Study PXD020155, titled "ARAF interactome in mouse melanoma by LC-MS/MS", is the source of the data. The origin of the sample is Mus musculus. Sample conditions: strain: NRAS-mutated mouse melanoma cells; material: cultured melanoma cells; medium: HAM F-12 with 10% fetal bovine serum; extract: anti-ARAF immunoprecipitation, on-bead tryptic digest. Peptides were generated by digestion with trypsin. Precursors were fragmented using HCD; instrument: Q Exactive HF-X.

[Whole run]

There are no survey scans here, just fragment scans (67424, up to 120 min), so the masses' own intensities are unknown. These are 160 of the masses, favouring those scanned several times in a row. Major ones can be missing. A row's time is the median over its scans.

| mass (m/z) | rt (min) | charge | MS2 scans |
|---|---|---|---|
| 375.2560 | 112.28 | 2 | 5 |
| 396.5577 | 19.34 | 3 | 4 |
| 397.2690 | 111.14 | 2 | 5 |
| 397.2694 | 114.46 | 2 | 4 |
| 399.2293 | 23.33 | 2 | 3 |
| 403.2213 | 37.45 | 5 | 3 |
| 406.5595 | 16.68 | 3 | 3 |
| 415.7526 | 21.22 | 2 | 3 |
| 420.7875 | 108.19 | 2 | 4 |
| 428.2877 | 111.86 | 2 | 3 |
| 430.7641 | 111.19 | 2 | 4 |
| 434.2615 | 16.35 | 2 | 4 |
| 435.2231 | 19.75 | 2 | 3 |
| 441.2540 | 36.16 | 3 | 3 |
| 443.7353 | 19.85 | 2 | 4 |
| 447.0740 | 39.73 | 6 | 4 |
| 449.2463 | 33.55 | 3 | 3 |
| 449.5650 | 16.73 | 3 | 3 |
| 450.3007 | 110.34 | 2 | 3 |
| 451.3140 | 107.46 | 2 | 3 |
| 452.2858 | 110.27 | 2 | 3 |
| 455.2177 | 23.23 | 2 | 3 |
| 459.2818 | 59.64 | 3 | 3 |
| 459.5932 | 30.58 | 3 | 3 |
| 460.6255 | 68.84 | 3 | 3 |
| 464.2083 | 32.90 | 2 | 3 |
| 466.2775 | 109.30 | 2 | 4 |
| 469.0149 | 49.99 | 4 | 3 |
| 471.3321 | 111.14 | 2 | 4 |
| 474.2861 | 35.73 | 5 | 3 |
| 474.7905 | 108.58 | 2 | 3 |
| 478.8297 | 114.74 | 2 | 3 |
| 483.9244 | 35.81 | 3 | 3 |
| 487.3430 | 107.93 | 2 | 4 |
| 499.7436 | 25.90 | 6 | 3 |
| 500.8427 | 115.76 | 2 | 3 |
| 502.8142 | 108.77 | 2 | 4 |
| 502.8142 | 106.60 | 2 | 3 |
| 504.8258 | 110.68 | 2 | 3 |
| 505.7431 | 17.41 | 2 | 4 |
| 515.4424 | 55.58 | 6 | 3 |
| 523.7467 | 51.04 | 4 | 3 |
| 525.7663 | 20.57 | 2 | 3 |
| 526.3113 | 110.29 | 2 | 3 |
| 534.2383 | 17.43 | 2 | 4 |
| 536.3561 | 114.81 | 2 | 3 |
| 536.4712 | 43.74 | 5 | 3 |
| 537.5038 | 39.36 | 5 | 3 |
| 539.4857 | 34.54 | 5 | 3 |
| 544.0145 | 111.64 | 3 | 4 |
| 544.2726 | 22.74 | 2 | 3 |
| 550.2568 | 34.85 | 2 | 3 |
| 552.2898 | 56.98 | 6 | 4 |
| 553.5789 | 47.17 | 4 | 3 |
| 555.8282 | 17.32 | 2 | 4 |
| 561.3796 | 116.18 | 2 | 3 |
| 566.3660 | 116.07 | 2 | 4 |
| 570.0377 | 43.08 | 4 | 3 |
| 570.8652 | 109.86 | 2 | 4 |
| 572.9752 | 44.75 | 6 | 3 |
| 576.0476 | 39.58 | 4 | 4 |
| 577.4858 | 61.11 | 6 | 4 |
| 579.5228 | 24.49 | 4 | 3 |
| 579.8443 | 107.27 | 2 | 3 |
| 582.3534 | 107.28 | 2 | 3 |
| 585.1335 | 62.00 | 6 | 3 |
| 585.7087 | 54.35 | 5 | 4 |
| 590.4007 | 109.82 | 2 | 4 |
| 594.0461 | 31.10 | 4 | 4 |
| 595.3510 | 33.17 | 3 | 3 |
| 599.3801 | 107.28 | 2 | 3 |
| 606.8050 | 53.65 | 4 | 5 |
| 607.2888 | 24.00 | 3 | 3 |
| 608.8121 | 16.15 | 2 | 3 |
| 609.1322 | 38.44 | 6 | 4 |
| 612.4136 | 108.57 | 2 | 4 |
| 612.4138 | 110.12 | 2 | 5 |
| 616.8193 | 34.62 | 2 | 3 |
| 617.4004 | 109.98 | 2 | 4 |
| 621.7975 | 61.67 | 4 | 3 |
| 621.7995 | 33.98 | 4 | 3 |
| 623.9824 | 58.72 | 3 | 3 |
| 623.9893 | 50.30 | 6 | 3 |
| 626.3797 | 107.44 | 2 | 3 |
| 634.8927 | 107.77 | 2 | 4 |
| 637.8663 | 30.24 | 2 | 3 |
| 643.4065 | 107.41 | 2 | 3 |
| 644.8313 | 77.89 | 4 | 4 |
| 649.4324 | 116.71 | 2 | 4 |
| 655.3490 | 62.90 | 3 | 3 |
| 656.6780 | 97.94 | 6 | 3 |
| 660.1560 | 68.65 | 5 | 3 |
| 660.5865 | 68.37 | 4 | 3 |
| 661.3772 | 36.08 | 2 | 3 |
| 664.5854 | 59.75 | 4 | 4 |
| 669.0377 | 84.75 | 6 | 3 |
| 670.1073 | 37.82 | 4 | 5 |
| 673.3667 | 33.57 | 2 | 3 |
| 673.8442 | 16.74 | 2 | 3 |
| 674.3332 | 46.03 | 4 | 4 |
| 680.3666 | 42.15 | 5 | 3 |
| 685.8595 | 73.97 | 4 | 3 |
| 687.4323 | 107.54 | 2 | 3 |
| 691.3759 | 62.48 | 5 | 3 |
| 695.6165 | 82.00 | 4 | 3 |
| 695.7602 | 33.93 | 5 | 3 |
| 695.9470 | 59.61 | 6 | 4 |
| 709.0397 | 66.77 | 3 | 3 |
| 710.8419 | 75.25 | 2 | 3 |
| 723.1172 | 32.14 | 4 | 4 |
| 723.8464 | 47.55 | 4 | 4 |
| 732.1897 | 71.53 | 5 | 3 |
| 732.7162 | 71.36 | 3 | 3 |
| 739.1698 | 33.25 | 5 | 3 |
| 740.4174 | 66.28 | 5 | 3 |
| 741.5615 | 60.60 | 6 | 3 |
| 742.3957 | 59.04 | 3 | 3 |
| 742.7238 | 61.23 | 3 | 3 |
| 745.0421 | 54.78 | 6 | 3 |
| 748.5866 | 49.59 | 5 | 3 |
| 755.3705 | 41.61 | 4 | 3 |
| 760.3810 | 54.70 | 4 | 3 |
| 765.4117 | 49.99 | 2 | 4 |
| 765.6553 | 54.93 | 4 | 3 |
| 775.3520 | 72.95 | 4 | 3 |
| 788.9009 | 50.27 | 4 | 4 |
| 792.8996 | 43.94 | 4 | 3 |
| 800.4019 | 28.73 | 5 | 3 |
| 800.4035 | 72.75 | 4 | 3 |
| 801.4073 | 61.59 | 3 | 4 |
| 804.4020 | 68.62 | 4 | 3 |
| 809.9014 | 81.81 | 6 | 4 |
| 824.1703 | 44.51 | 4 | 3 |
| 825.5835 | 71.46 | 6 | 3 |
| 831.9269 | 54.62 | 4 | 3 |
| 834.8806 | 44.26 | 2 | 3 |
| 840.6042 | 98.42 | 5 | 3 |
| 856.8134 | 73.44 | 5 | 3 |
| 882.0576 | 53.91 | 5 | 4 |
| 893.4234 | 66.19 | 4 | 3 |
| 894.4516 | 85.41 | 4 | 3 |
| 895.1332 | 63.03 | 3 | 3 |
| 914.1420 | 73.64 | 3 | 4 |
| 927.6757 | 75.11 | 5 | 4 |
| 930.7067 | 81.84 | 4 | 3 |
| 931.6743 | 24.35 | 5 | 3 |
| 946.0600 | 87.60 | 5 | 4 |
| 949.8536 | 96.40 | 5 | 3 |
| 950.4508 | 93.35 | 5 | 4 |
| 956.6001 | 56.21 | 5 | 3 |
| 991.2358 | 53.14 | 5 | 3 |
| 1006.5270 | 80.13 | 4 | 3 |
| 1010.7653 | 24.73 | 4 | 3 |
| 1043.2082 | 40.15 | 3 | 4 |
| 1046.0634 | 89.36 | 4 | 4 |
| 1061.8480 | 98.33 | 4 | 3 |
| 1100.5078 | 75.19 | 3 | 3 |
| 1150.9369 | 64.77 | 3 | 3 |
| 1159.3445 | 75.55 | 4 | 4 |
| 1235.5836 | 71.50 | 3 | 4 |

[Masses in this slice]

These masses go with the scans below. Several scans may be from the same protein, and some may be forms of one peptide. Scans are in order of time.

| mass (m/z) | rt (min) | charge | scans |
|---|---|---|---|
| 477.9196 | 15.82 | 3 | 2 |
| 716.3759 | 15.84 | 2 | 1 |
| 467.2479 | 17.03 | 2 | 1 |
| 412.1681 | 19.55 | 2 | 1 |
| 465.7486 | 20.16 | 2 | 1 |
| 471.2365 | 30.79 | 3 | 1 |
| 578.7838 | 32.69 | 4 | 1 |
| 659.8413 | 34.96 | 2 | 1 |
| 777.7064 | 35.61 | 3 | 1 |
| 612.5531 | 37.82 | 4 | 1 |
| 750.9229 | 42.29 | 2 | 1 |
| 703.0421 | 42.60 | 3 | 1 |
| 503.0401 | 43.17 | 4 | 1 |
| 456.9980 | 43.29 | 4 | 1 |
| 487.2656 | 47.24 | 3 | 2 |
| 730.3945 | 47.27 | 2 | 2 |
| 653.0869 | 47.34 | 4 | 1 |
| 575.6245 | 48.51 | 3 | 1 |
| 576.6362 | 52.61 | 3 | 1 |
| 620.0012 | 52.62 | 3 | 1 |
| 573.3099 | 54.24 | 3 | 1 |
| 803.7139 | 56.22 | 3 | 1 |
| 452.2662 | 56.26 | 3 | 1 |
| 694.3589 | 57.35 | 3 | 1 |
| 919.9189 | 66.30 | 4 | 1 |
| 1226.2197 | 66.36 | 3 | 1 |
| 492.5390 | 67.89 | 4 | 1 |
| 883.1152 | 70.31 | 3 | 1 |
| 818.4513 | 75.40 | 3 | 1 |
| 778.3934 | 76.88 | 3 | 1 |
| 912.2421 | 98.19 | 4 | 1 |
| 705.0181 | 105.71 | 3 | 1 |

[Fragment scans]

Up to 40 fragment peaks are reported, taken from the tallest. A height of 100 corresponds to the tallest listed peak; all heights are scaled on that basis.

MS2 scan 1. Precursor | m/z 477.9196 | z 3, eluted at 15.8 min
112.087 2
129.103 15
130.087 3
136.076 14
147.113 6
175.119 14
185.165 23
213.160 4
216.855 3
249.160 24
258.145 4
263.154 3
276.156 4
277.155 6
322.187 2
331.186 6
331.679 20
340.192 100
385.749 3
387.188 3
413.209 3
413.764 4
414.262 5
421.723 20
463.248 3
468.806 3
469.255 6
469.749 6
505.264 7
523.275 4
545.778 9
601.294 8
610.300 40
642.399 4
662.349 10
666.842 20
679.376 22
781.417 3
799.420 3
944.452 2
Annotation: 147.11 is y_1 +K, 276.16 is y_2 +E, 545.78 is y_9++, 610.30 is y_10++ +E, 666.84 is y_11++ +I, 213.16 is b_2 +VI, 129.10 is y_1-H2O, 130.09 is y_1-NH3, 258.15 is y_2-H2O, 387.19 is y_3-H2O, 601.29 is y_10-H2O++, 185.17 is a_2, 112.09 is imm R-NH3
Candidate: VIESRAQKDEEK (confidence 90%)

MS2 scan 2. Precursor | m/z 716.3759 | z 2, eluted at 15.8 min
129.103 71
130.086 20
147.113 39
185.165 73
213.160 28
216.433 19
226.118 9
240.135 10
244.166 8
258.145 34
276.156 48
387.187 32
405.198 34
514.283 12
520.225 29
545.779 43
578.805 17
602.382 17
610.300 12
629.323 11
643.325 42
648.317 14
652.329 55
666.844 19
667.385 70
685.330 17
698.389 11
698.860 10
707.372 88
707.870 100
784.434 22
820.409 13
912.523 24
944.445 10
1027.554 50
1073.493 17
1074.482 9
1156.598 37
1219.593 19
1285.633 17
Same neutral mass as scan 1, in a different charge state and at about the same time. Shared peaks include that scan's b_2, y_1, y_2, y_9++, y_10++ and y_11++.
Annotation: 147.11 is y_1 +K, 276.16 is y_2 +E, 405.20 is y_3 +E, 520.23 is y_4 +D, 648.32 is y_5 +K, 545.78 is y_9++, 1219.59 is y_10 +E, 610.30 is y_10++, 666.84 is y_11++ +I, 213.16 is b_2 +VI, 784.43 is b_7, 912.52 is b_8 +K, 1027.55 is b_9 +D, 514.28 is b_9++, 1156.60 is b_10 +E, 578.81 is b_10++, 1285.63 is b_11 +E, 643.33 is b_11++, 129.10 is y_1-H2O, 130.09 is y_1-NH3, 258.15 is y_2-H2O, 387.19 is y_3-H2O, 185.17 is a_2, 707.37 is precursor-H2O++, 707.87 is precursor-NH3++
Candidate: VIESRAQKDEEK (confidence 99%)

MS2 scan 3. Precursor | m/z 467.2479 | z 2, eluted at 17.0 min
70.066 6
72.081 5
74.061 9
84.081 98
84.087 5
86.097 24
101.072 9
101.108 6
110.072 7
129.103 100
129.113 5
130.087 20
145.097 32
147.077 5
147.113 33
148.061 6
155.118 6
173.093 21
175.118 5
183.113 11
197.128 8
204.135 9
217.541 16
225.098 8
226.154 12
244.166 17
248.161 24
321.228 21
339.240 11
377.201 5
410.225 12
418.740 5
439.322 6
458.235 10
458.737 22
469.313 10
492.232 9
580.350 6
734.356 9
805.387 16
Annotation: 147.11 is y_1 +K, 248.16 is y_2 +T, 377.20 is y_3 +E, 492.23 is y_4 +D, 734.36 is y_6 +LE, 805.39 is y_7 +A, 129.10 is y_1-H2O, 130.09 is y_1-NH3, 183.11 is b_2-NH3, 101.11 is a_1, 458.24 is precursor-H2O++, 458.74 is precursor-NH3++, 74.06 is imm T, 84.08 is imm K-NH3, 86.10 is imm L/I
Candidate: KALEDETK (confidence 99%)

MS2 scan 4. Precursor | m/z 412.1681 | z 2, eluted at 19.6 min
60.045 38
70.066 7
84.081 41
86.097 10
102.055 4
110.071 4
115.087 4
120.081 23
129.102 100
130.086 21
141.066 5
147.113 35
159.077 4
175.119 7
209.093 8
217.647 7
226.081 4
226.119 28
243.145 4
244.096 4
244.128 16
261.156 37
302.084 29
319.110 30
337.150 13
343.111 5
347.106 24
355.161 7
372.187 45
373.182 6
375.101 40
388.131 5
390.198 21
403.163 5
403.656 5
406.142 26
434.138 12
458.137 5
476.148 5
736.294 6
Annotation: no ion series assigned
Candidate: no reliable match

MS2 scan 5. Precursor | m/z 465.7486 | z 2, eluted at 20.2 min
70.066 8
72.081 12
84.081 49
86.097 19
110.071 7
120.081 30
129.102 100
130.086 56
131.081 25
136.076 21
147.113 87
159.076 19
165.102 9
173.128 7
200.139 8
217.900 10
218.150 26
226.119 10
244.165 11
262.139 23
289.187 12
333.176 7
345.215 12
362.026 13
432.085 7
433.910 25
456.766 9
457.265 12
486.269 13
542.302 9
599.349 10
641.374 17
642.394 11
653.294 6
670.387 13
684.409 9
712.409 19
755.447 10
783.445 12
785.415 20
Annotation: 147.11 is y_1 +K, 345.22 is y_3 +PT, 159.08 is b_2 +SA, 129.10 is y_1-H2O, 130.09 is y_1-NH3, 131.08 is a_2, 70.07 is imm P, 72.08 is imm V, 84.08 is imm K-NH3
Candidate: SAAQVEPTK (confidence 55%)

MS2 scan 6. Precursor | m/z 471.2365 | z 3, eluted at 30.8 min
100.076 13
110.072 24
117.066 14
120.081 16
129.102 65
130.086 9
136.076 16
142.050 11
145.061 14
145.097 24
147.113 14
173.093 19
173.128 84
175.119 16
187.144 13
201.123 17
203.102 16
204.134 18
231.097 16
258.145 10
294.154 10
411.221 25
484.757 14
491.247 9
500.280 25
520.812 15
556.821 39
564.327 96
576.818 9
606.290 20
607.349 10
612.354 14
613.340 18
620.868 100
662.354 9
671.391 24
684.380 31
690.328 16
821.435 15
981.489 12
Annotation: 147.11 is y_1 +K, 204.13 is y_2 +G, 690.33 is y_6, 981.49 is y_8 +YK, 491.25 is y_8++, 606.29 is y_10++ +TE, 201.12 is b_2 +TV, 129.10 is y_1-H2O, 130.09 is y_1-NH3, 173.13 is a_2, 136.08 is imm Y
Candidate: TVTEYKIEEDGK (confidence 90%)

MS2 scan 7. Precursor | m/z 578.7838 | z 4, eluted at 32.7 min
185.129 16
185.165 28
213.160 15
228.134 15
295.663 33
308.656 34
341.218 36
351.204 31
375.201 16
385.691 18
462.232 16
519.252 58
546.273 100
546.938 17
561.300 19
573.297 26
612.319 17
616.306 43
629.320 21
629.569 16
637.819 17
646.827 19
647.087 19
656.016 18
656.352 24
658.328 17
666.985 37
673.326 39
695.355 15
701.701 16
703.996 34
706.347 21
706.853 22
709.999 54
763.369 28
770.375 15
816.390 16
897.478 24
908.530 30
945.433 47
Annotation: 295.66 is y_4++, 573.30 is y_9++, 637.82 is y_10++ +E, 706.35 is y_11++ +H, 763.37 is y_12++ +N, 666.99 is y_16+++, 710.00 is y_17+++ +E, 185.13 is b_2 +AL, 706.85 is y_11++ iso1
Candidate: ALEDETKNHEAQIQDMRQR (confidence 90%)

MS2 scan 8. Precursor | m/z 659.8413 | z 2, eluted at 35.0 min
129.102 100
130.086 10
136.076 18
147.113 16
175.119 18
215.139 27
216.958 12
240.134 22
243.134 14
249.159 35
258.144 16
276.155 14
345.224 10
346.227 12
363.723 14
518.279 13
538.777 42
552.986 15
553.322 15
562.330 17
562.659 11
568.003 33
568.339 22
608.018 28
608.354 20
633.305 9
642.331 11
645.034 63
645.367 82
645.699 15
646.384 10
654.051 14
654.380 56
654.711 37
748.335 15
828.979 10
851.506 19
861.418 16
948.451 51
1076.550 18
Annotation: 147.11 is y_1 +K, 276.16 is y_2 +E, 518.28 is y_4 +LE, 633.31 is y_5 +D, 748.34 is y_6 +D, 861.42 is y_7 +I, 948.45 is y_8 +S, 1076.55 is y_9 +K, 538.78 is y_9++, 243.13 is b_2 +LE, 129.10 is y_1-H2O, 130.09 is y_1-NH3, 258.14 is y_2-H2O, 215.14 is a_2
Candidate: LEKSIDDLEEK (confidence 99%)

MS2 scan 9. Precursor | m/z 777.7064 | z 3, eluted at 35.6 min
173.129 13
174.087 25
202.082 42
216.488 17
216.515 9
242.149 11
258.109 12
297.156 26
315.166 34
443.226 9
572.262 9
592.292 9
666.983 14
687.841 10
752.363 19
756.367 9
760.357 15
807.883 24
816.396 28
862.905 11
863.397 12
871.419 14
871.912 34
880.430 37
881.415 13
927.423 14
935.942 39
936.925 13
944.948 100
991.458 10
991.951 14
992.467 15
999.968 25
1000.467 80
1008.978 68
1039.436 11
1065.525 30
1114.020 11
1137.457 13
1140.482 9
Annotation: 687.84 is y_11++, 752.36 is y_12++ +E, 816.40 is y_13++ +Q, 880.43 is y_14++ +Q, 944.95 is y_15++ +E, 1008.98 is y_16++ +Q, 1065.53 is y_17++ +L, 202.08 is b_2 +NS, 315.17 is b_3 +L, 443.23 is b_4 +Q, 572.26 is b_5 +E, 807.88 is y_13-NH3++, 871.42 is y_14-H2O++, 871.91 is y_14-NH3++, 935.94 is y_15-H2O++, 999.97 is y_16-H2O++, 1000.47 is y_16-NH3++, 297.16 is b_3-H2O, 174.09 is a_2, 242.15 is LQ internal, 258.11 is QE internal
Candidate: NSLQEQQEEEEEARKNLEK (confidence 90%)

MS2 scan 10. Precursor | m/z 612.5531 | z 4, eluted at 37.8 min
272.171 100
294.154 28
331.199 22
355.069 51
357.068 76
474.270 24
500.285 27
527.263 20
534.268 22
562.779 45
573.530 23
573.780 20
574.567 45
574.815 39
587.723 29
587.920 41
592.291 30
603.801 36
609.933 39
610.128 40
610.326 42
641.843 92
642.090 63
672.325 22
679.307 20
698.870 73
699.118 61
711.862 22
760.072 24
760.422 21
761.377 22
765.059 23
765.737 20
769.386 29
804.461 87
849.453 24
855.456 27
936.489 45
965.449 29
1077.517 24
Annotation: no ion series assigned
Candidate: unidentified

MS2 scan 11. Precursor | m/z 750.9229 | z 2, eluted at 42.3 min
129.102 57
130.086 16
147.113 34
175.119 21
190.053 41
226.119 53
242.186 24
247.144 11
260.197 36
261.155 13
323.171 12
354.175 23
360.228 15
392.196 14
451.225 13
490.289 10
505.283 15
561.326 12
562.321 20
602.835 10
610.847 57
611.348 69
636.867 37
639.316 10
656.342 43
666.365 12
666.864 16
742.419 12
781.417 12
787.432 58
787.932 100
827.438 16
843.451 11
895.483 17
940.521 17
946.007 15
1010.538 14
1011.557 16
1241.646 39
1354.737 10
Annotation: 147.11 is y_1 +K, 260.20 is y_2 +L, 490.29 is y_4 +TE, 561.33 is y_5 +A, 636.87 is y_12++, 827.44 is b_8, 940.52 is b_9 +I, 1011.56 is b_10 +A, 1241.65 is b_12 +TE, 1354.74 is b_13 +L, 129.10 is y_1-H2O, 130.09 is y_1-NH3, 242.19 is y_2-H2O, 639.32 is b_6-H2O
Candidate: LDSQRGAVIATELK (confidence 90%)

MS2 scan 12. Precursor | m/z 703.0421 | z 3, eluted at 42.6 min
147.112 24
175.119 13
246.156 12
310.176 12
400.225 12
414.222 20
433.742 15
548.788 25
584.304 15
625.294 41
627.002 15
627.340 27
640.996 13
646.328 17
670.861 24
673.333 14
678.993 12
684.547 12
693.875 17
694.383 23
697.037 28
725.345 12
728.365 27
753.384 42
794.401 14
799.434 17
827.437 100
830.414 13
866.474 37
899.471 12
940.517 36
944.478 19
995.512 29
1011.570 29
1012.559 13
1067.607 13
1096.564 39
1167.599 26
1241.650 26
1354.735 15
Compared with scan 11, this peptide measures about 606.27 Da heavier. Shared peaks include that scan's b_8, b_9, b_10, b_12, b_13 and y_1. Moved by the same mass: that scan's y_2 to 866.47 (y_7 here), y_4 to 1096.56 (y_9 here), y_5 to 1167.60 (y_10 here).
Annotation: 147.11 is y_1 +K, 310.18 is y_2 +Y, 625.29 is y_5 +NNS, 753.38 is y_6 +K, 866.47 is y_7 +L, 433.74 is y_7++, 995.51 is y_8 +E, 1096.56 is y_9 +T, 548.79 is y_9++, 1167.60 is y_10 +A, 584.30 is y_10++, 627.00 is y_17+++, 728.37 is b_7, 827.44 is b_8 +V, 414.22 is b_8++, 940.52 is b_9 +I, 1011.57 is b_10 +A, 1241.65 is b_12 +TE, 1354.74 is b_13 +L, 899.47 is b_17++, 697.04 is precursor-H2O+++, 627.34 is y_17+++ iso1
Candidate: LDSQRGAVIATELKNNSYK (confidence 99%)

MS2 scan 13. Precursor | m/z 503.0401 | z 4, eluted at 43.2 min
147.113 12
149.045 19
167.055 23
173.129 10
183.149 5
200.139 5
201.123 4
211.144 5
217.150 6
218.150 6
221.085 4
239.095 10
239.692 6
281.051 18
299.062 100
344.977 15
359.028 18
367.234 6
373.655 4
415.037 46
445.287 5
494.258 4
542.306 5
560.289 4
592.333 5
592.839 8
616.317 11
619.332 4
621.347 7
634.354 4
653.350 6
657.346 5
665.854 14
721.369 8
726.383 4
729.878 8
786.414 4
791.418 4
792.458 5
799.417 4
Annotation: 147.11 is y_1 +K, 218.15 is y_2 +A, 616.32 is y_10++, 665.85 is y_11++ +V, 729.88 is y_12++ +Q, 786.41 is y_13++ +L, 200.14 is y_2-H2O, 201.12 is y_2-NH3, 657.35 is y_11-NH3++, 721.37 is y_12-NH3++, 211.14 is b_2-NH3
Candidate: VKPLLQVTRQEEELQAK (confidence 90%)

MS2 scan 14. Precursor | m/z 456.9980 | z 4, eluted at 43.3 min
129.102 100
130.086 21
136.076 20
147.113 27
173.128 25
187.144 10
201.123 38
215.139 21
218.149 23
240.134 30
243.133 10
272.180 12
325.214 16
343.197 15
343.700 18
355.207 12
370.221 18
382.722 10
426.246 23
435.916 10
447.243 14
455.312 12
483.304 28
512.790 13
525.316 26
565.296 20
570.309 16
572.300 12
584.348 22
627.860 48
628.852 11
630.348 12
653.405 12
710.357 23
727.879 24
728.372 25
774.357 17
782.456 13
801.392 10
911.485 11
Compared with scan 8, the neutral mass is about 506.29 Da heavier. Shared peaks include scan 8's b_2 and y_1. Shifted by that mass: scan 8's y_2 to 782.46 (y_7 here).
Annotation: 147.11 is y_1 +K, 218.15 is y_2 +A, 355.21 is y_3 +H, 426.25 is y_4 +A, 525.32 is y_5 +V, 653.41 is y_6 +K, 782.46 is y_7 +E, 911.49 is y_8 +E, 512.79 is y_9++ +L, 570.31 is y_10++ +D, 727.88 is y_13++ +SID, 243.13 is b_2 +LE, 801.39 is b_7, 129.10 is y_1-H2O, 130.09 is y_1-NH3, 201.12 is y_2-NH3, 382.72 is y_7-H2O++, 447.24 is y_8-H2O++, 215.14 is a_2
Candidate: LEKSIDDLEEKVAHAK (confidence 99%)

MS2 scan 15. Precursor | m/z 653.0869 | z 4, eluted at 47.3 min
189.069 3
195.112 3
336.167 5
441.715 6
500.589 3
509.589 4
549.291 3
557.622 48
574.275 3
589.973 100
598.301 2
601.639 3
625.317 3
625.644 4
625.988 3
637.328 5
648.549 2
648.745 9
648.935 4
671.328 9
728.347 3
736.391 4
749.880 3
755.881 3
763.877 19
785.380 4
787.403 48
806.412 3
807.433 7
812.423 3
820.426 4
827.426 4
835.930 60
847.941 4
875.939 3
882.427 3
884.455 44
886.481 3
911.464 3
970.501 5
Annotation: 637.33 is y_6, 736.39 is y_7 +V, 807.43 is y_8 +A, 970.50 is y_9 +Y, 598.30 is b_9++, 763.88 is b_12++ +PPH, 509.59 is b_12+++, 820.43 is b_13++ +L, 601.64 is b_14+++ +Y, 625.32 is b_15+++ +A
Candidate: YQGRELYERPPHLYAVANAAYK (confidence 90%)
Likely also present: GMPPPLRGGPGGPGGPGGPMGR, 3+, precursor 652.66. Ions: 189.07 is b_2, 574.28 is y_6, 671.33 is y_7, 728.35 is y_8, 882.43 is y_10

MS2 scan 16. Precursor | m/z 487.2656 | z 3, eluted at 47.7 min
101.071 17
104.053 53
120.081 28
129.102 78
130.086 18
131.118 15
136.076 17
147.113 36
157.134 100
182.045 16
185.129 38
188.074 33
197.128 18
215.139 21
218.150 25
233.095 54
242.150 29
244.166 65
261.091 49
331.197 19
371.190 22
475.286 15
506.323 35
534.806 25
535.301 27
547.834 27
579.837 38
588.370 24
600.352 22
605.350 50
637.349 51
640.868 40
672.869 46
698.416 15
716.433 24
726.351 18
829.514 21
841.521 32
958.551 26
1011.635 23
Annotation: 147.11 is y_1 +K, 218.15 is y_2 +A, 475.29 is y_4 +KE, 588.37 is y_5 +L, 716.43 is y_6 +Q, 829.51 is y_7 +I, 958.55 is y_8 +E, 600.35 is y_10++ +LQ, 261.09 is b_2 +ME, 129.10 is y_1-H2O, 130.09 is y_1-NH3, 698.42 is y_6-H2O, 534.81 is y_9-H2O++, 535.30 is y_9-NH3++, 726.35 is b_6-H2O, 233.10 is a_2, 371.19 is ELQ internal, 101.07 is imm Q, 104.05 is imm M
Candidate: MELQEIQLKEAK (confidence 50%) / MEIQEIQLKEAK (confidence 50%)
Mass alone cannot separate the I and L versions.

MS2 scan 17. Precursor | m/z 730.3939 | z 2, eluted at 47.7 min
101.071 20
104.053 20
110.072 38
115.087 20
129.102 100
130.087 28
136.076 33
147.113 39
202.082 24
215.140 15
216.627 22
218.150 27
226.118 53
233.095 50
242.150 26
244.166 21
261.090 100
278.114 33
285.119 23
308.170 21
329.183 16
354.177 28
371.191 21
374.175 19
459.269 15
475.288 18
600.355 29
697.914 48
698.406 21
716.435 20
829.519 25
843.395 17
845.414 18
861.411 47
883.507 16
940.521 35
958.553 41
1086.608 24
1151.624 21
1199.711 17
Annotation: 147.11 is y_1 +K, 218.15 is y_2 +A, 475.29 is y_4 +KE, 716.44 is y_6 +QL, 829.52 is y_7 +I, 958.55 is y_8 +E, 1086.61 is y_9 +Q, 1199.71 is y_10 +L, 600.36 is y_10++, 261.09 is b_2 +ME, 374.18 is b_3 +L, 129.10 is y_1-H2O, 130.09 is y_1-NH3, 329.18 is y_3-H2O, 233.10 is a_2, 242.15 is LQ internal, 371.19 is ELQ internal, 101.07 is imm Q, 104.05 is imm M
Candidate: MELQEIQLKEAK (confidence 50%) / MEIQEIQLKEAK (confidence 50%)
Mass alone cannot separate the I and L versions.

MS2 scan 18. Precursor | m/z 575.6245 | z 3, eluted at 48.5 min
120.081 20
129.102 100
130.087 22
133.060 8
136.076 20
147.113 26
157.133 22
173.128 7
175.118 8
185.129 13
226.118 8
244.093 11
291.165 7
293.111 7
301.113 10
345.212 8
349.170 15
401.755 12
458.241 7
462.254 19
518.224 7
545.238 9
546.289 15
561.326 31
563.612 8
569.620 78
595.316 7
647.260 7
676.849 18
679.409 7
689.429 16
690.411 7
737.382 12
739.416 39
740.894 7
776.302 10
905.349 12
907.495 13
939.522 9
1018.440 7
Annotation: 147.11 is y_1 +K, 349.17 is y_3 +SD, 462.25 is y_4 +L, 561.33 is y_5 +V, 345.21 is y_6++ +K, 401.76 is y_7++ +I, 595.32 is y_10++ +EEE, 676.85 is y_11++ +Y, 740.89 is y_12++ +K, 129.10 is y_1-H2O, 130.09 is y_1-NH3, 518.22 is b_4-H2O, 647.26 is b_5-H2O, 776.30 is b_6-H2O, 905.35 is b_7-H2O, 1018.44 is b_8-H2O, 569.62 is precursor-H2O+++, 293.11 is YE internal, 136.08 is imm Y
Candidate: EDKYEEEIKVLSDK (confidence 99%)
Likely also present: DQGLSIM[Oxidation]VSGK, 2+, precursor 575.79. Ions: 244.09 is b_2, 291.17 is y_3, 301.11 is b_3, 737.38 is y_7, 907.50 is y_9

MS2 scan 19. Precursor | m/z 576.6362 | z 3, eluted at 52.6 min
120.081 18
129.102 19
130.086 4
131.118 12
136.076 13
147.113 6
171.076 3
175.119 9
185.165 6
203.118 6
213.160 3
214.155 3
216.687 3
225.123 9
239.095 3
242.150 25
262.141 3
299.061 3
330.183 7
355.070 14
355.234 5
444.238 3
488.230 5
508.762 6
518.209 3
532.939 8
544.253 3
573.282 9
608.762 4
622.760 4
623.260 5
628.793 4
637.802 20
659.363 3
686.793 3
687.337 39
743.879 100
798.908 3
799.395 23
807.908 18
Annotation: 175.12 is y_1 +R, 659.36 is y_5, 330.18 is y_5++, 444.24 is y_7++ +LD, 508.76 is y_8++ +E, 573.28 is y_9++ +E, 637.80 is y_10++ +E, 687.34 is y_11++ +V, 743.88 is y_12++ +L, 807.91 is y_13++ +Q, 242.15 is b_2 +IQ, 355.23 is b_3 +L, 628.79 is y_10-H2O++, 798.91 is y_13-H2O++, 799.40 is y_13-NH3++, 225.12 is b_2-NH3, 214.16 is a_2, 185.17 is LV-CO internal, 213.16 is LV internal
Candidate: IQLVEEELDRAQER (confidence 99%)

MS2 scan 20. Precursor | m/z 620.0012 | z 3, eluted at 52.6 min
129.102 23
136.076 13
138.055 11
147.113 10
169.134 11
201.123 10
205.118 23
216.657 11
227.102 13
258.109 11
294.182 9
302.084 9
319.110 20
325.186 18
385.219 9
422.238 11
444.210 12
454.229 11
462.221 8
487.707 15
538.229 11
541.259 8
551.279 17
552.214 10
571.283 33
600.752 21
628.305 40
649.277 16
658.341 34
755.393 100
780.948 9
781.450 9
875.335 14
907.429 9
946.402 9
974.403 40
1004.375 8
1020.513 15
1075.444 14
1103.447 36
Annotation: 147.11 is y_1 +K, 129.10 is y_1-H2O, 136.08 is imm Y
Candidate: GMFRTVGQLYKESLTK (confidence 60%)

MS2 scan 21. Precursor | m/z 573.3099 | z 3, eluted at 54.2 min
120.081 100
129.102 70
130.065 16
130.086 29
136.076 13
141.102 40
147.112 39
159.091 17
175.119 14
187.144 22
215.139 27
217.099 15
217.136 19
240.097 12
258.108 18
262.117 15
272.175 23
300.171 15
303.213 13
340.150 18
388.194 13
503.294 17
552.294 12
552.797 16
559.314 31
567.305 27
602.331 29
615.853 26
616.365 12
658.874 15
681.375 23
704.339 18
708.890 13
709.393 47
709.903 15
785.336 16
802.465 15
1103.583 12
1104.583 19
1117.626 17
Annotation: 147.11 is y_1 +K, 802.47 is y_6, 1117.63 is y_9 +SDL, 559.31 is y_9++, 615.85 is y_10++ +I, 681.38 is y_11++ +M, 258.11 is b_2 +QE, 129.10 is y_1-H2O, 130.09 is y_1-NH3, 240.10 is b_2-H2O, 340.15 is b_3-NH3, 567.31 is precursor-H2O+++
Candidate: QEVMISDLEERLKK (confidence 90%)

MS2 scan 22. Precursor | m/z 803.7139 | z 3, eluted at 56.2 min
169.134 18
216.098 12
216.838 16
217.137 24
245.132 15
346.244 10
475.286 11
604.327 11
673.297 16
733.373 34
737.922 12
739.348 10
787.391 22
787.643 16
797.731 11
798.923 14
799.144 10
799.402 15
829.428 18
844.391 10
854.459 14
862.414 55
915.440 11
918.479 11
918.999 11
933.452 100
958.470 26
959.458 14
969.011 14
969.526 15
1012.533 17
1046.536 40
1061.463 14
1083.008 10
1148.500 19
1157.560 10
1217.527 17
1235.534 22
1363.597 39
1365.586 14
Annotation: 346.24 is y_3 +KAK, 475.29 is y_4 +E, 604.33 is y_5 +E, 733.37 is y_6 +E, 862.41 is y_7 +E, 933.45 is y_8 +A, 1046.54 is y_9 +L, 1083.01 is y_19++, 245.13 is b_2 +LM, 829.43 is b_7, 958.47 is b_8 +E, 1061.46 is b_9 +C, 1148.50 is b_10 +S, 1235.53 is b_11 +S, 1363.60 is b_12 +Q, 844.39 is y_7-H2O, 915.44 is y_8-H2O, 1157.56 is y_10-NH3, 1217.53 is b_11-H2O, 673.30 is b_12-H2O++, 217.14 is a_2, 216.10 is SQ internal
Candidate: LMEDRIAECSSQLAEEEEKAK (confidence 99%)

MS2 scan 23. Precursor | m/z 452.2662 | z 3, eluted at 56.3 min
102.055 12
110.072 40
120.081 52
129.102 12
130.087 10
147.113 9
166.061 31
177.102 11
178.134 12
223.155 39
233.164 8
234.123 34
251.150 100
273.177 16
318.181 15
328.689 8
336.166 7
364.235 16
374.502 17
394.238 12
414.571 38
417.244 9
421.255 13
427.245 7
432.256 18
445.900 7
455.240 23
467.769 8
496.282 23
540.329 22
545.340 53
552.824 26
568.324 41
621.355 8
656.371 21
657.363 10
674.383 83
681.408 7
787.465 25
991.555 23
Annotation: 147.11 is y_1 +K, 432.26 is y_3 +RE, 545.34 is y_4 +I, 273.18 is y_4++, 674.38 is y_5 +E, 787.47 is y_6 +I, 394.24 is y_6++, 467.77 is y_7++ +F, 991.56 is y_8 +G, 496.28 is y_8++, 552.82 is y_9++ +L, 621.36 is y_10++ +H, 414.57 is y_10+++, 251.15 is b_2 +LH, 364.24 is b_3 +L, 421.26 is b_4 +G, 568.32 is b_5 +F, 681.41 is b_6 +I, 129.10 is y_1-H2O, 130.09 is y_1-NH3, 656.37 is y_5-H2O, 657.36 is y_5-NH3, 328.69 is y_5-H2O++, 223.16 is a_2, 540.33 is a_5, 318.18 is LGF internal, 455.24 is HLGF internal, 102.06 is imm E, 110.07 is imm H, 120.08 is imm F
Candidate: LHLGFIEIREK (confidence 99%)

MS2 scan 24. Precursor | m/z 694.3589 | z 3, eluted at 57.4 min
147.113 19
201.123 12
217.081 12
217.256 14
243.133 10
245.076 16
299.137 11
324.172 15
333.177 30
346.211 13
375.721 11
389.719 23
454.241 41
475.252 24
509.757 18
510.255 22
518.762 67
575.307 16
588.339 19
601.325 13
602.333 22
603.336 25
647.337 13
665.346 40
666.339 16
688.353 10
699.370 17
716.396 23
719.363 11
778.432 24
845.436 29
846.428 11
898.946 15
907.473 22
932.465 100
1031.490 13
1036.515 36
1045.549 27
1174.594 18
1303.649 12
Annotation: 147.11 is y_1 +K, 346.21 is y_3 +QA, 475.25 is y_4 +E, 588.34 is y_5 +L, 716.40 is y_6 +Q, 845.44 is y_7 +E, 932.47 is y_8 +S, 1045.55 is y_9 +L, 1174.59 is y_10 +E, 1303.65 is y_11 +E, 898.95 is y_16++, 665.35 is b_6, 333.18 is b_6++, 778.43 is b_7 +L, 389.72 is b_7++, 907.47 is b_8 +E, 454.24 is b_8++, 1036.52 is b_9 +E, 518.76 is b_9++, 575.31 is b_10++ +L, 201.12 is y_2-NH3, 699.37 is y_6-NH3, 647.34 is b_6-H2O, 324.17 is b_6-H2O++, 509.76 is b_9-H2O++, 510.26 is b_9-NH3++, 688.35 is precursor-H2O+++, 217.08 is SE internal, 243.13 is LE internal
Candidate: QRHATALEELSEQLEQAK (confidence 99%)

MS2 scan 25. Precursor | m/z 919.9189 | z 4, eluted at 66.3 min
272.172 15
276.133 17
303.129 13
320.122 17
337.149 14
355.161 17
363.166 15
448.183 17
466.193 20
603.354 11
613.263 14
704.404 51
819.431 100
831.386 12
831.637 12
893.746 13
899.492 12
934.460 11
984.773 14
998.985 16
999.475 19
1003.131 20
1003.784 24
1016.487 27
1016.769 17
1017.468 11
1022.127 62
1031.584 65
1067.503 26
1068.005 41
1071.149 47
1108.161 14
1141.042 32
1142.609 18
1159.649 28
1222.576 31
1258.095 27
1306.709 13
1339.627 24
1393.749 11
Annotation: 603.35 is y_5, 704.40 is y_6 +T, 819.43 is y_7 +D, 1031.58 is y_9 +LV, 1159.65 is y_10 +Q, 1306.71 is y_11 +F, 1393.75 is y_12 +S, 934.46 is y_16++, 998.99 is y_17++ +E, 1067.50 is y_18++ +H, 1141.04 is y_19++ +F, 1222.58 is y_20++ +Y, 1258.10 is y_21++ +A, 1339.63 is y_22++ +Y, 1003.13 is y_26+++, 1022.13 is y_27+++ +G, 1071.15 is y_28+++ +F, 466.19 is b_4, 613.26 is b_5 +F, 1142.61 is y_10-NH3, 320.12 is b_3-H2O, 448.18 is b_4-H2O, 276.13 is QF internal, 303.13 is SSQ internal, 363.17 is SQF internal, 1068.01 is y_18++ iso1
Candidate: YSSQFGGGSQYAYFHEEDETSFQLVDTARTQK (confidence 99%)

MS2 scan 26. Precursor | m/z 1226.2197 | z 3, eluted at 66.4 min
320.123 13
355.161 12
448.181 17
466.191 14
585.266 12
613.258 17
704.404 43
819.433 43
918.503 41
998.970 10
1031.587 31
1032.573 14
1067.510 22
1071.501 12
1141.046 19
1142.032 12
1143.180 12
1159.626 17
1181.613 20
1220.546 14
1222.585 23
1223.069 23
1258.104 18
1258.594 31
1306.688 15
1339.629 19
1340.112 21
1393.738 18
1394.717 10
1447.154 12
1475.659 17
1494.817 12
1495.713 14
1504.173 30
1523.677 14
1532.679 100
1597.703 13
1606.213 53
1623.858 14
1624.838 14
The same neutral mass as scan 25, in a different charge state and at about the same time. Recurring here: scan 25's y_11, y_12, y_17++, y_18++, y_19++, y_20++, y_21++ and y_22++.
Annotation: 704.40 is y_6, 819.43 is y_7 +D, 918.50 is y_8 +V, 1031.59 is y_9 +L, 1159.63 is y_10 +Q, 1306.69 is y_11 +F, 1393.74 is y_12 +S, 1494.82 is y_13 +T, 1623.86 is y_14 +E, 998.97 is y_17++ +EED, 1067.51 is y_18++ +H, 1141.05 is y_19++ +F, 1222.59 is y_20++ +Y, 1258.10 is y_21++ +A, 1339.63 is y_22++ +Y, 1447.15 is y_24++ +SQ, 1475.66 is y_25++ +G, 1504.17 is y_26++ +G, 1532.68 is y_27++ +G, 1606.21 is y_28++ +F, 466.19 is b_4, 613.26 is b_5 +F, 1523.68 is y_27-H2O++, 1597.70 is y_28-NH3++, 320.12 is b_3-H2O, 448.18 is b_4-H2O, 585.27 is a_5, 1220.55 is precursor-NH3+++
Candidate: YSSQFGGGSQYAYFHEEDETSFQLVDTARTQK (confidence 99%)

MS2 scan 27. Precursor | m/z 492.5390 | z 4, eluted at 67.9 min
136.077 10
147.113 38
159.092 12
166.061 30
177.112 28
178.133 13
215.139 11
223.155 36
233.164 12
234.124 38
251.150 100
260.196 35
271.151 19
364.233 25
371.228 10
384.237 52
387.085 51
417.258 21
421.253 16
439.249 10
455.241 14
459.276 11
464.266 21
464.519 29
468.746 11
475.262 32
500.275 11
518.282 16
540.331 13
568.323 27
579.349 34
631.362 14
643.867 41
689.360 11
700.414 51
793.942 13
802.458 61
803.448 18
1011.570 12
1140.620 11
Compared with scan 23, the neutral mass is about 612.35 Da heavier. Shared peaks include scan 23's b_2, b_3, b_4, b_5 and y_1. Moved by the same mass, divided by the ion's charge: that scan's y_4++ to 579.35 (y_9++ here), y_6++ to 700.41 (y_11++ here), y_8++ to 802.46 (y_13++ here).
Annotation: 147.11 is y_1 +K, 260.20 is y_2 +L, 518.28 is y_4 +EE, 631.36 is y_5 +L, 579.35 is y_9++, 643.87 is y_10++ +E, 700.41 is y_11++ +I, 802.46 is y_13++ +GF, 464.27 is y_15++++ +HL, 251.15 is b_2 +LH, 364.23 is b_3 +L, 421.25 is b_4 +G, 568.32 is b_5 +F, 540.33 is b_9++, 371.23 is y_3-H2O, 500.28 is y_4-H2O, 793.94 is y_13-NH3++, 223.16 is a_2, 455.24 is HLGF internal, 464.52 is y_15++++ iso1
Candidate: LHLGFIEIREKLEELK (confidence 99%)

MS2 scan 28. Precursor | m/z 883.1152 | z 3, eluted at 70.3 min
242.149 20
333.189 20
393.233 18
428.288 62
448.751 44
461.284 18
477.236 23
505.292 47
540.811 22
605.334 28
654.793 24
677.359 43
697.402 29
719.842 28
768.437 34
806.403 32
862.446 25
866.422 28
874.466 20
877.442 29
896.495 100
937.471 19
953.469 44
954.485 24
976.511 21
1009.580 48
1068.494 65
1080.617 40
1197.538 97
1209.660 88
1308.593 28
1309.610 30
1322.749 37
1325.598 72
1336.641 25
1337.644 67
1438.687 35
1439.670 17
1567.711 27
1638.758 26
Annotation: 333.19 is y_3 +ASR, 461.28 is y_4 +K, 677.36 is y_6 +SE, 806.40 is y_7 +E, 953.47 is y_8 +F, 477.24 is y_8++, 1068.49 is y_9 +D, 1197.54 is y_10 +E, 1325.60 is y_11 +Q, 1438.69 is y_12 +L, 719.84 is y_12++, 1567.71 is y_13 +E, 1638.76 is y_14 +A, 697.40 is b_6, 768.44 is b_7 +A, 896.50 is b_8 +Q, 448.75 is b_8++, 1009.58 is b_9 +I, 505.29 is b_9++, 1080.62 is b_10 +A, 540.81 is b_10++, 1209.66 is b_11 +E, 605.33 is b_11++, 1322.75 is b_12 +L, 654.79 is y_11-NH3++, 877.44 is precursor-NH3+++, 242.15 is LQ internal
Candidate: VARELQAQIAELQEDFESEKASR (confidence 99%)

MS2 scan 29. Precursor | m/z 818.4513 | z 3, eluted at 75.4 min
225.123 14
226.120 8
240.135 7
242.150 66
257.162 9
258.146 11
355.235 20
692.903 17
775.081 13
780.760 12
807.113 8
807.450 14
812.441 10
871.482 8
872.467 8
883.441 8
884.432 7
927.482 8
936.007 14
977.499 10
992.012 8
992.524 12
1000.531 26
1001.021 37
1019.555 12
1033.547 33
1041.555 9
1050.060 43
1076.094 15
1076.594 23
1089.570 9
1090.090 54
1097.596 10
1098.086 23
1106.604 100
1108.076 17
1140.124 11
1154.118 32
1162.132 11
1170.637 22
Against scan 19, the neutral mass is about 725.45 Da heavier. Recurring here: that scan's b_2 and b_3. Shifted by that mass, divided by the ion's charge: that scan's y_5++ to 692.90 (y_12++ here), y_8++ to 871.48 (y_15++ here), y_9++ to 936.01 (y_16++ here), y_10++ to 1000.53 (y_17++ here), y_11++ to 1050.06 (y_18++ here).
Annotation: 692.90 is y_12++, 871.48 is y_15++ +ELD, 936.01 is y_16++ +E, 1000.53 is y_17++ +E, 1050.06 is y_18++ +V, 1106.60 is y_19++ +L, 1170.64 is y_20++ +Q, 780.76 is y_20+++, 242.15 is b_2 +IQ, 355.24 is b_3 +L, 1033.55 is b_18++, 1090.09 is b_19++ +L, 1154.12 is b_20++ +Q, 257.16 is y_2-H2O, 258.15 is y_2-NH3, 927.48 is y_16-NH3++, 992.01 is y_17-NH3++, 1041.56 is y_18-NH3++, 1097.60 is y_19-H2O++, 1098.09 is y_19-NH3++, 1162.13 is y_20-NH3++, 225.12 is b_2-NH3, 812.44 is precursor-H2O+++
Candidate: IQLVEEELDRAQERLATALQK (confidence 99%)

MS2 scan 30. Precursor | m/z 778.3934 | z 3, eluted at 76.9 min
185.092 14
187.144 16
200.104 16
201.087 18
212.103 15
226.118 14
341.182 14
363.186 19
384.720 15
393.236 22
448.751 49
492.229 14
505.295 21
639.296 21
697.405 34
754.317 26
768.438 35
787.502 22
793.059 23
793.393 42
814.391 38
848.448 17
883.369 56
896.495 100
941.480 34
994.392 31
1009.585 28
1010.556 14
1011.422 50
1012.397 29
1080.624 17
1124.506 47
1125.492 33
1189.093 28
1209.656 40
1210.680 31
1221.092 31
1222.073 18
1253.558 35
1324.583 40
Compared with scan 28, this peptide measures about 314.17 Da lighter. Recurring here: scan 28's b_6, b_7, b_8, b_8++, b_9, b_9++, b_10 and b_11. Moved by the same mass: scan 28's y_6 to 363.19 (y_3 here), y_7 to 492.23 (y_4 here), y_8 to 639.30 (y_5 here), y_9 to 754.32 (y_6 here), y_10 to 883.37 (y_7 here).
Annotation: 363.19 is y_3 +SEK, 492.23 is y_4 +E, 639.30 is y_5 +F, 754.32 is y_6 +D, 883.37 is y_7 +E, 1011.42 is y_8 +Q, 1124.51 is y_9 +L, 1253.56 is y_10 +E, 1324.58 is y_11 +A, 697.41 is b_6, 768.44 is b_7 +A, 384.72 is b_7++, 896.50 is b_8 +Q, 448.75 is b_8++, 1009.59 is b_9 +I, 505.30 is b_9++, 1080.62 is b_10 +A, 1209.66 is b_11 +E, 994.39 is y_8-NH3, 200.10 is QA internal, 201.09 is AE internal
Candidate: VARELQAQIAELQEDFESEK (confidence 99%)

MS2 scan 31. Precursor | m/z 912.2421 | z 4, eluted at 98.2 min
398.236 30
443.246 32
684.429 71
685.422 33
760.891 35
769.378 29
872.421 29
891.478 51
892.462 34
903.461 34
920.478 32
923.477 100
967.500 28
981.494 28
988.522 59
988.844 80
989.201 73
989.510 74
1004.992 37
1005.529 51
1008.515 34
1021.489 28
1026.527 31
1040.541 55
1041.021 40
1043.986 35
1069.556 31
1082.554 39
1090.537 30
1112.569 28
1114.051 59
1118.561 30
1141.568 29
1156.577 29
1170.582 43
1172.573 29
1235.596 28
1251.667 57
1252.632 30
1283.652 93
Annotation: no ion series assigned
Candidate: no reliable match

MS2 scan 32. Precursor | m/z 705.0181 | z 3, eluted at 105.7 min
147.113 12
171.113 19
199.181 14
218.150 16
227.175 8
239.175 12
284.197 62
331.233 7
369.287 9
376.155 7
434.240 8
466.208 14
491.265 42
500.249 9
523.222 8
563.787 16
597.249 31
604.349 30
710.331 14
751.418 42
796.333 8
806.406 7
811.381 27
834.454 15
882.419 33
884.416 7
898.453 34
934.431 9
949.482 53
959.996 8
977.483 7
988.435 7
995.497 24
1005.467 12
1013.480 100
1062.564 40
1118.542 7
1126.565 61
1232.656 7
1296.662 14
Annotation: 466.21 is y_4, 597.25 is y_5 +M, 710.33 is y_6 +L, 811.38 is y_7 +T, 882.42 is y_8 +A, 995.50 is y_9 +L, 500.25 is b_5, 934.43 is b_9, 1005.47 is b_10 +A, 1118.54 is b_11 +I, 977.48 is y_9-H2O, 988.44 is b_10-NH3
Candidate: TQGNVFATDAILATLMSCTR (confidence 90%)
Likely also present: LGILDM[Oxidation]FLGCIAK, 2+, precursor 705.38. Ions: 147.11 is y_1, 171.11 is b_2, 218.15 is y_2, 284.20 is b_3, 331.23 is y_3, 434.24 is y_4, 491.27 is y_5, 604.35 is y_6, 751.42 is y_7, 898.45 is y_8, 1013.48 is y_9, 1126.57 is y_10

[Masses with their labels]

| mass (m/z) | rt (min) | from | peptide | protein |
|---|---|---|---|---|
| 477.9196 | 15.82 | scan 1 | VIESRAQKDEEK | Tpm1 (or a close relative) |
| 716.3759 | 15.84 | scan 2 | VIESRAQKDEEK | Tpm1 (or a close relative) |
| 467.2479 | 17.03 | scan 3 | KALEDETK | Myh10 |
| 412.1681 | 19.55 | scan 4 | unassigned | - |
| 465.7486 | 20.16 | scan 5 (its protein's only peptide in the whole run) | SAAQVEPTK (uncertain) | G3bp1, if the peptide is right (rests on one peptide) |
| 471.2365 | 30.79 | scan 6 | TVTEYKIEEDGK | Eif3g |
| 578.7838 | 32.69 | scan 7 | ALEDETKNHEAQIQDMRQR | Myh10 |
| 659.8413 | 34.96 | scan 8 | LEKSIDDLEEK | Tpm1 (or a close relative) |
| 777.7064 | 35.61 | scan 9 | NSLQEQQEEEEEARKNLEK | Myh10 |
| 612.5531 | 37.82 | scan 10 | unassigned | - |
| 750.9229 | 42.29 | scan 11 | LDSQRGAVIATELK | Eif3d |
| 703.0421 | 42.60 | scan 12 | LDSQRGAVIATELKNNSYK | Eif3d |
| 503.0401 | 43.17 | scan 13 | VKPLLQVTRQEEELQAK | Myh10 |
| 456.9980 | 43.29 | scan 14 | LEKSIDDLEEKVAHAK | Tpm1 (or a close relative) |
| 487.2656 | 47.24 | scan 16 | MELQEIQLKEAK (I or L uncertain) | Tpm1 (or a close relative) |
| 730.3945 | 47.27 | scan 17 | MELQEIQLKEAK (I or L uncertain) | Tpm1 (or a close relative) |
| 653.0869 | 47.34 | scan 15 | YQGRELYERPPHLYAVANAAYK | Myo1g |
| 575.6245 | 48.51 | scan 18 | EDKYEEEIKVLSDK | Tpm1 (or a close relative) |
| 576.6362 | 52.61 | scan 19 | IQLVEEELDRAQER | Tpm1 (or a close relative) |
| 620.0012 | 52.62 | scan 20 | GMFRTVGQLYKESLTK (uncertain) | Myh10, if the peptide is right |
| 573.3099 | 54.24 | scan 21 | QEVMISDLEERLKK | Myh10 |
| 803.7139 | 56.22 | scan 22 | LMEDRIAECSSQLAEEEEKAK | Myh10 |
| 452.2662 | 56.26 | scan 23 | LHLGFIEIREK | Luc7l2 |
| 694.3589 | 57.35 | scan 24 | QRHATALEELSEQLEQAK | Myh10 |
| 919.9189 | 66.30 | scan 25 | YSSQFGGGSQYAYFHEEDETSFQLVDTARTQK | Eif3d |
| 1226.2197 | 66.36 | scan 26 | YSSQFGGGSQYAYFHEEDETSFQLVDTARTQK | Eif3d |
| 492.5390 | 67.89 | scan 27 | LHLGFIEIREKLEELK | Luc7l2 |
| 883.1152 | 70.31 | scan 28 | VARELQAQIAELQEDFESEKASR | Myh10 |
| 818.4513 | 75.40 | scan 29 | IQLVEEELDRAQERLATALQK | Tpm1 (or a close relative) |
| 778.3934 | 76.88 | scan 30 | VARELQAQIAELQEDFESEK | Myh10 |
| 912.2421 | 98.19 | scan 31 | unassigned | - |
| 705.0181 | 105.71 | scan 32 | TQGNVFATDAILATLMSCTR | Eif3d |

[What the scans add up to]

- Scans 1, 2, 8, 14, 16, 17, 18, 19 and 29: 7 peptides of Isoform 2 of Tropomyosin alpha-1 chain (Tpm1, P58771-2). These scans cover residues 92-112, 129-152, 218-231 and 249-264 of its 284 residues. Each could also come from a close relative.
- Scans 3, 7, 9, 13, 21, 22, 24, 28 and 30: 9 peptides of Myosin-10 (Myh10, Q61879). These scans cover residues 841-857, 1003-1023, 1032-1045, 1112-1134, 1181-1216 and 1346-1364 of its 1976 residues. Scan 20 may belong here too.
- Scans 11, 12, 25, 26 and 32: 4 peptides of Eukaryotic translation initiation factor 3 subunit D (Eif3d, O70194). These scans cover residues 59-90, 241-260 and 413-431 of its 548 residues.
- Scans 23 and 27: 2 peptides of Putative RNA-binding protein Luc7-like 2 (Luc7l2, Q7TNC4). These scans cover residues 214-229 of its 392 residues.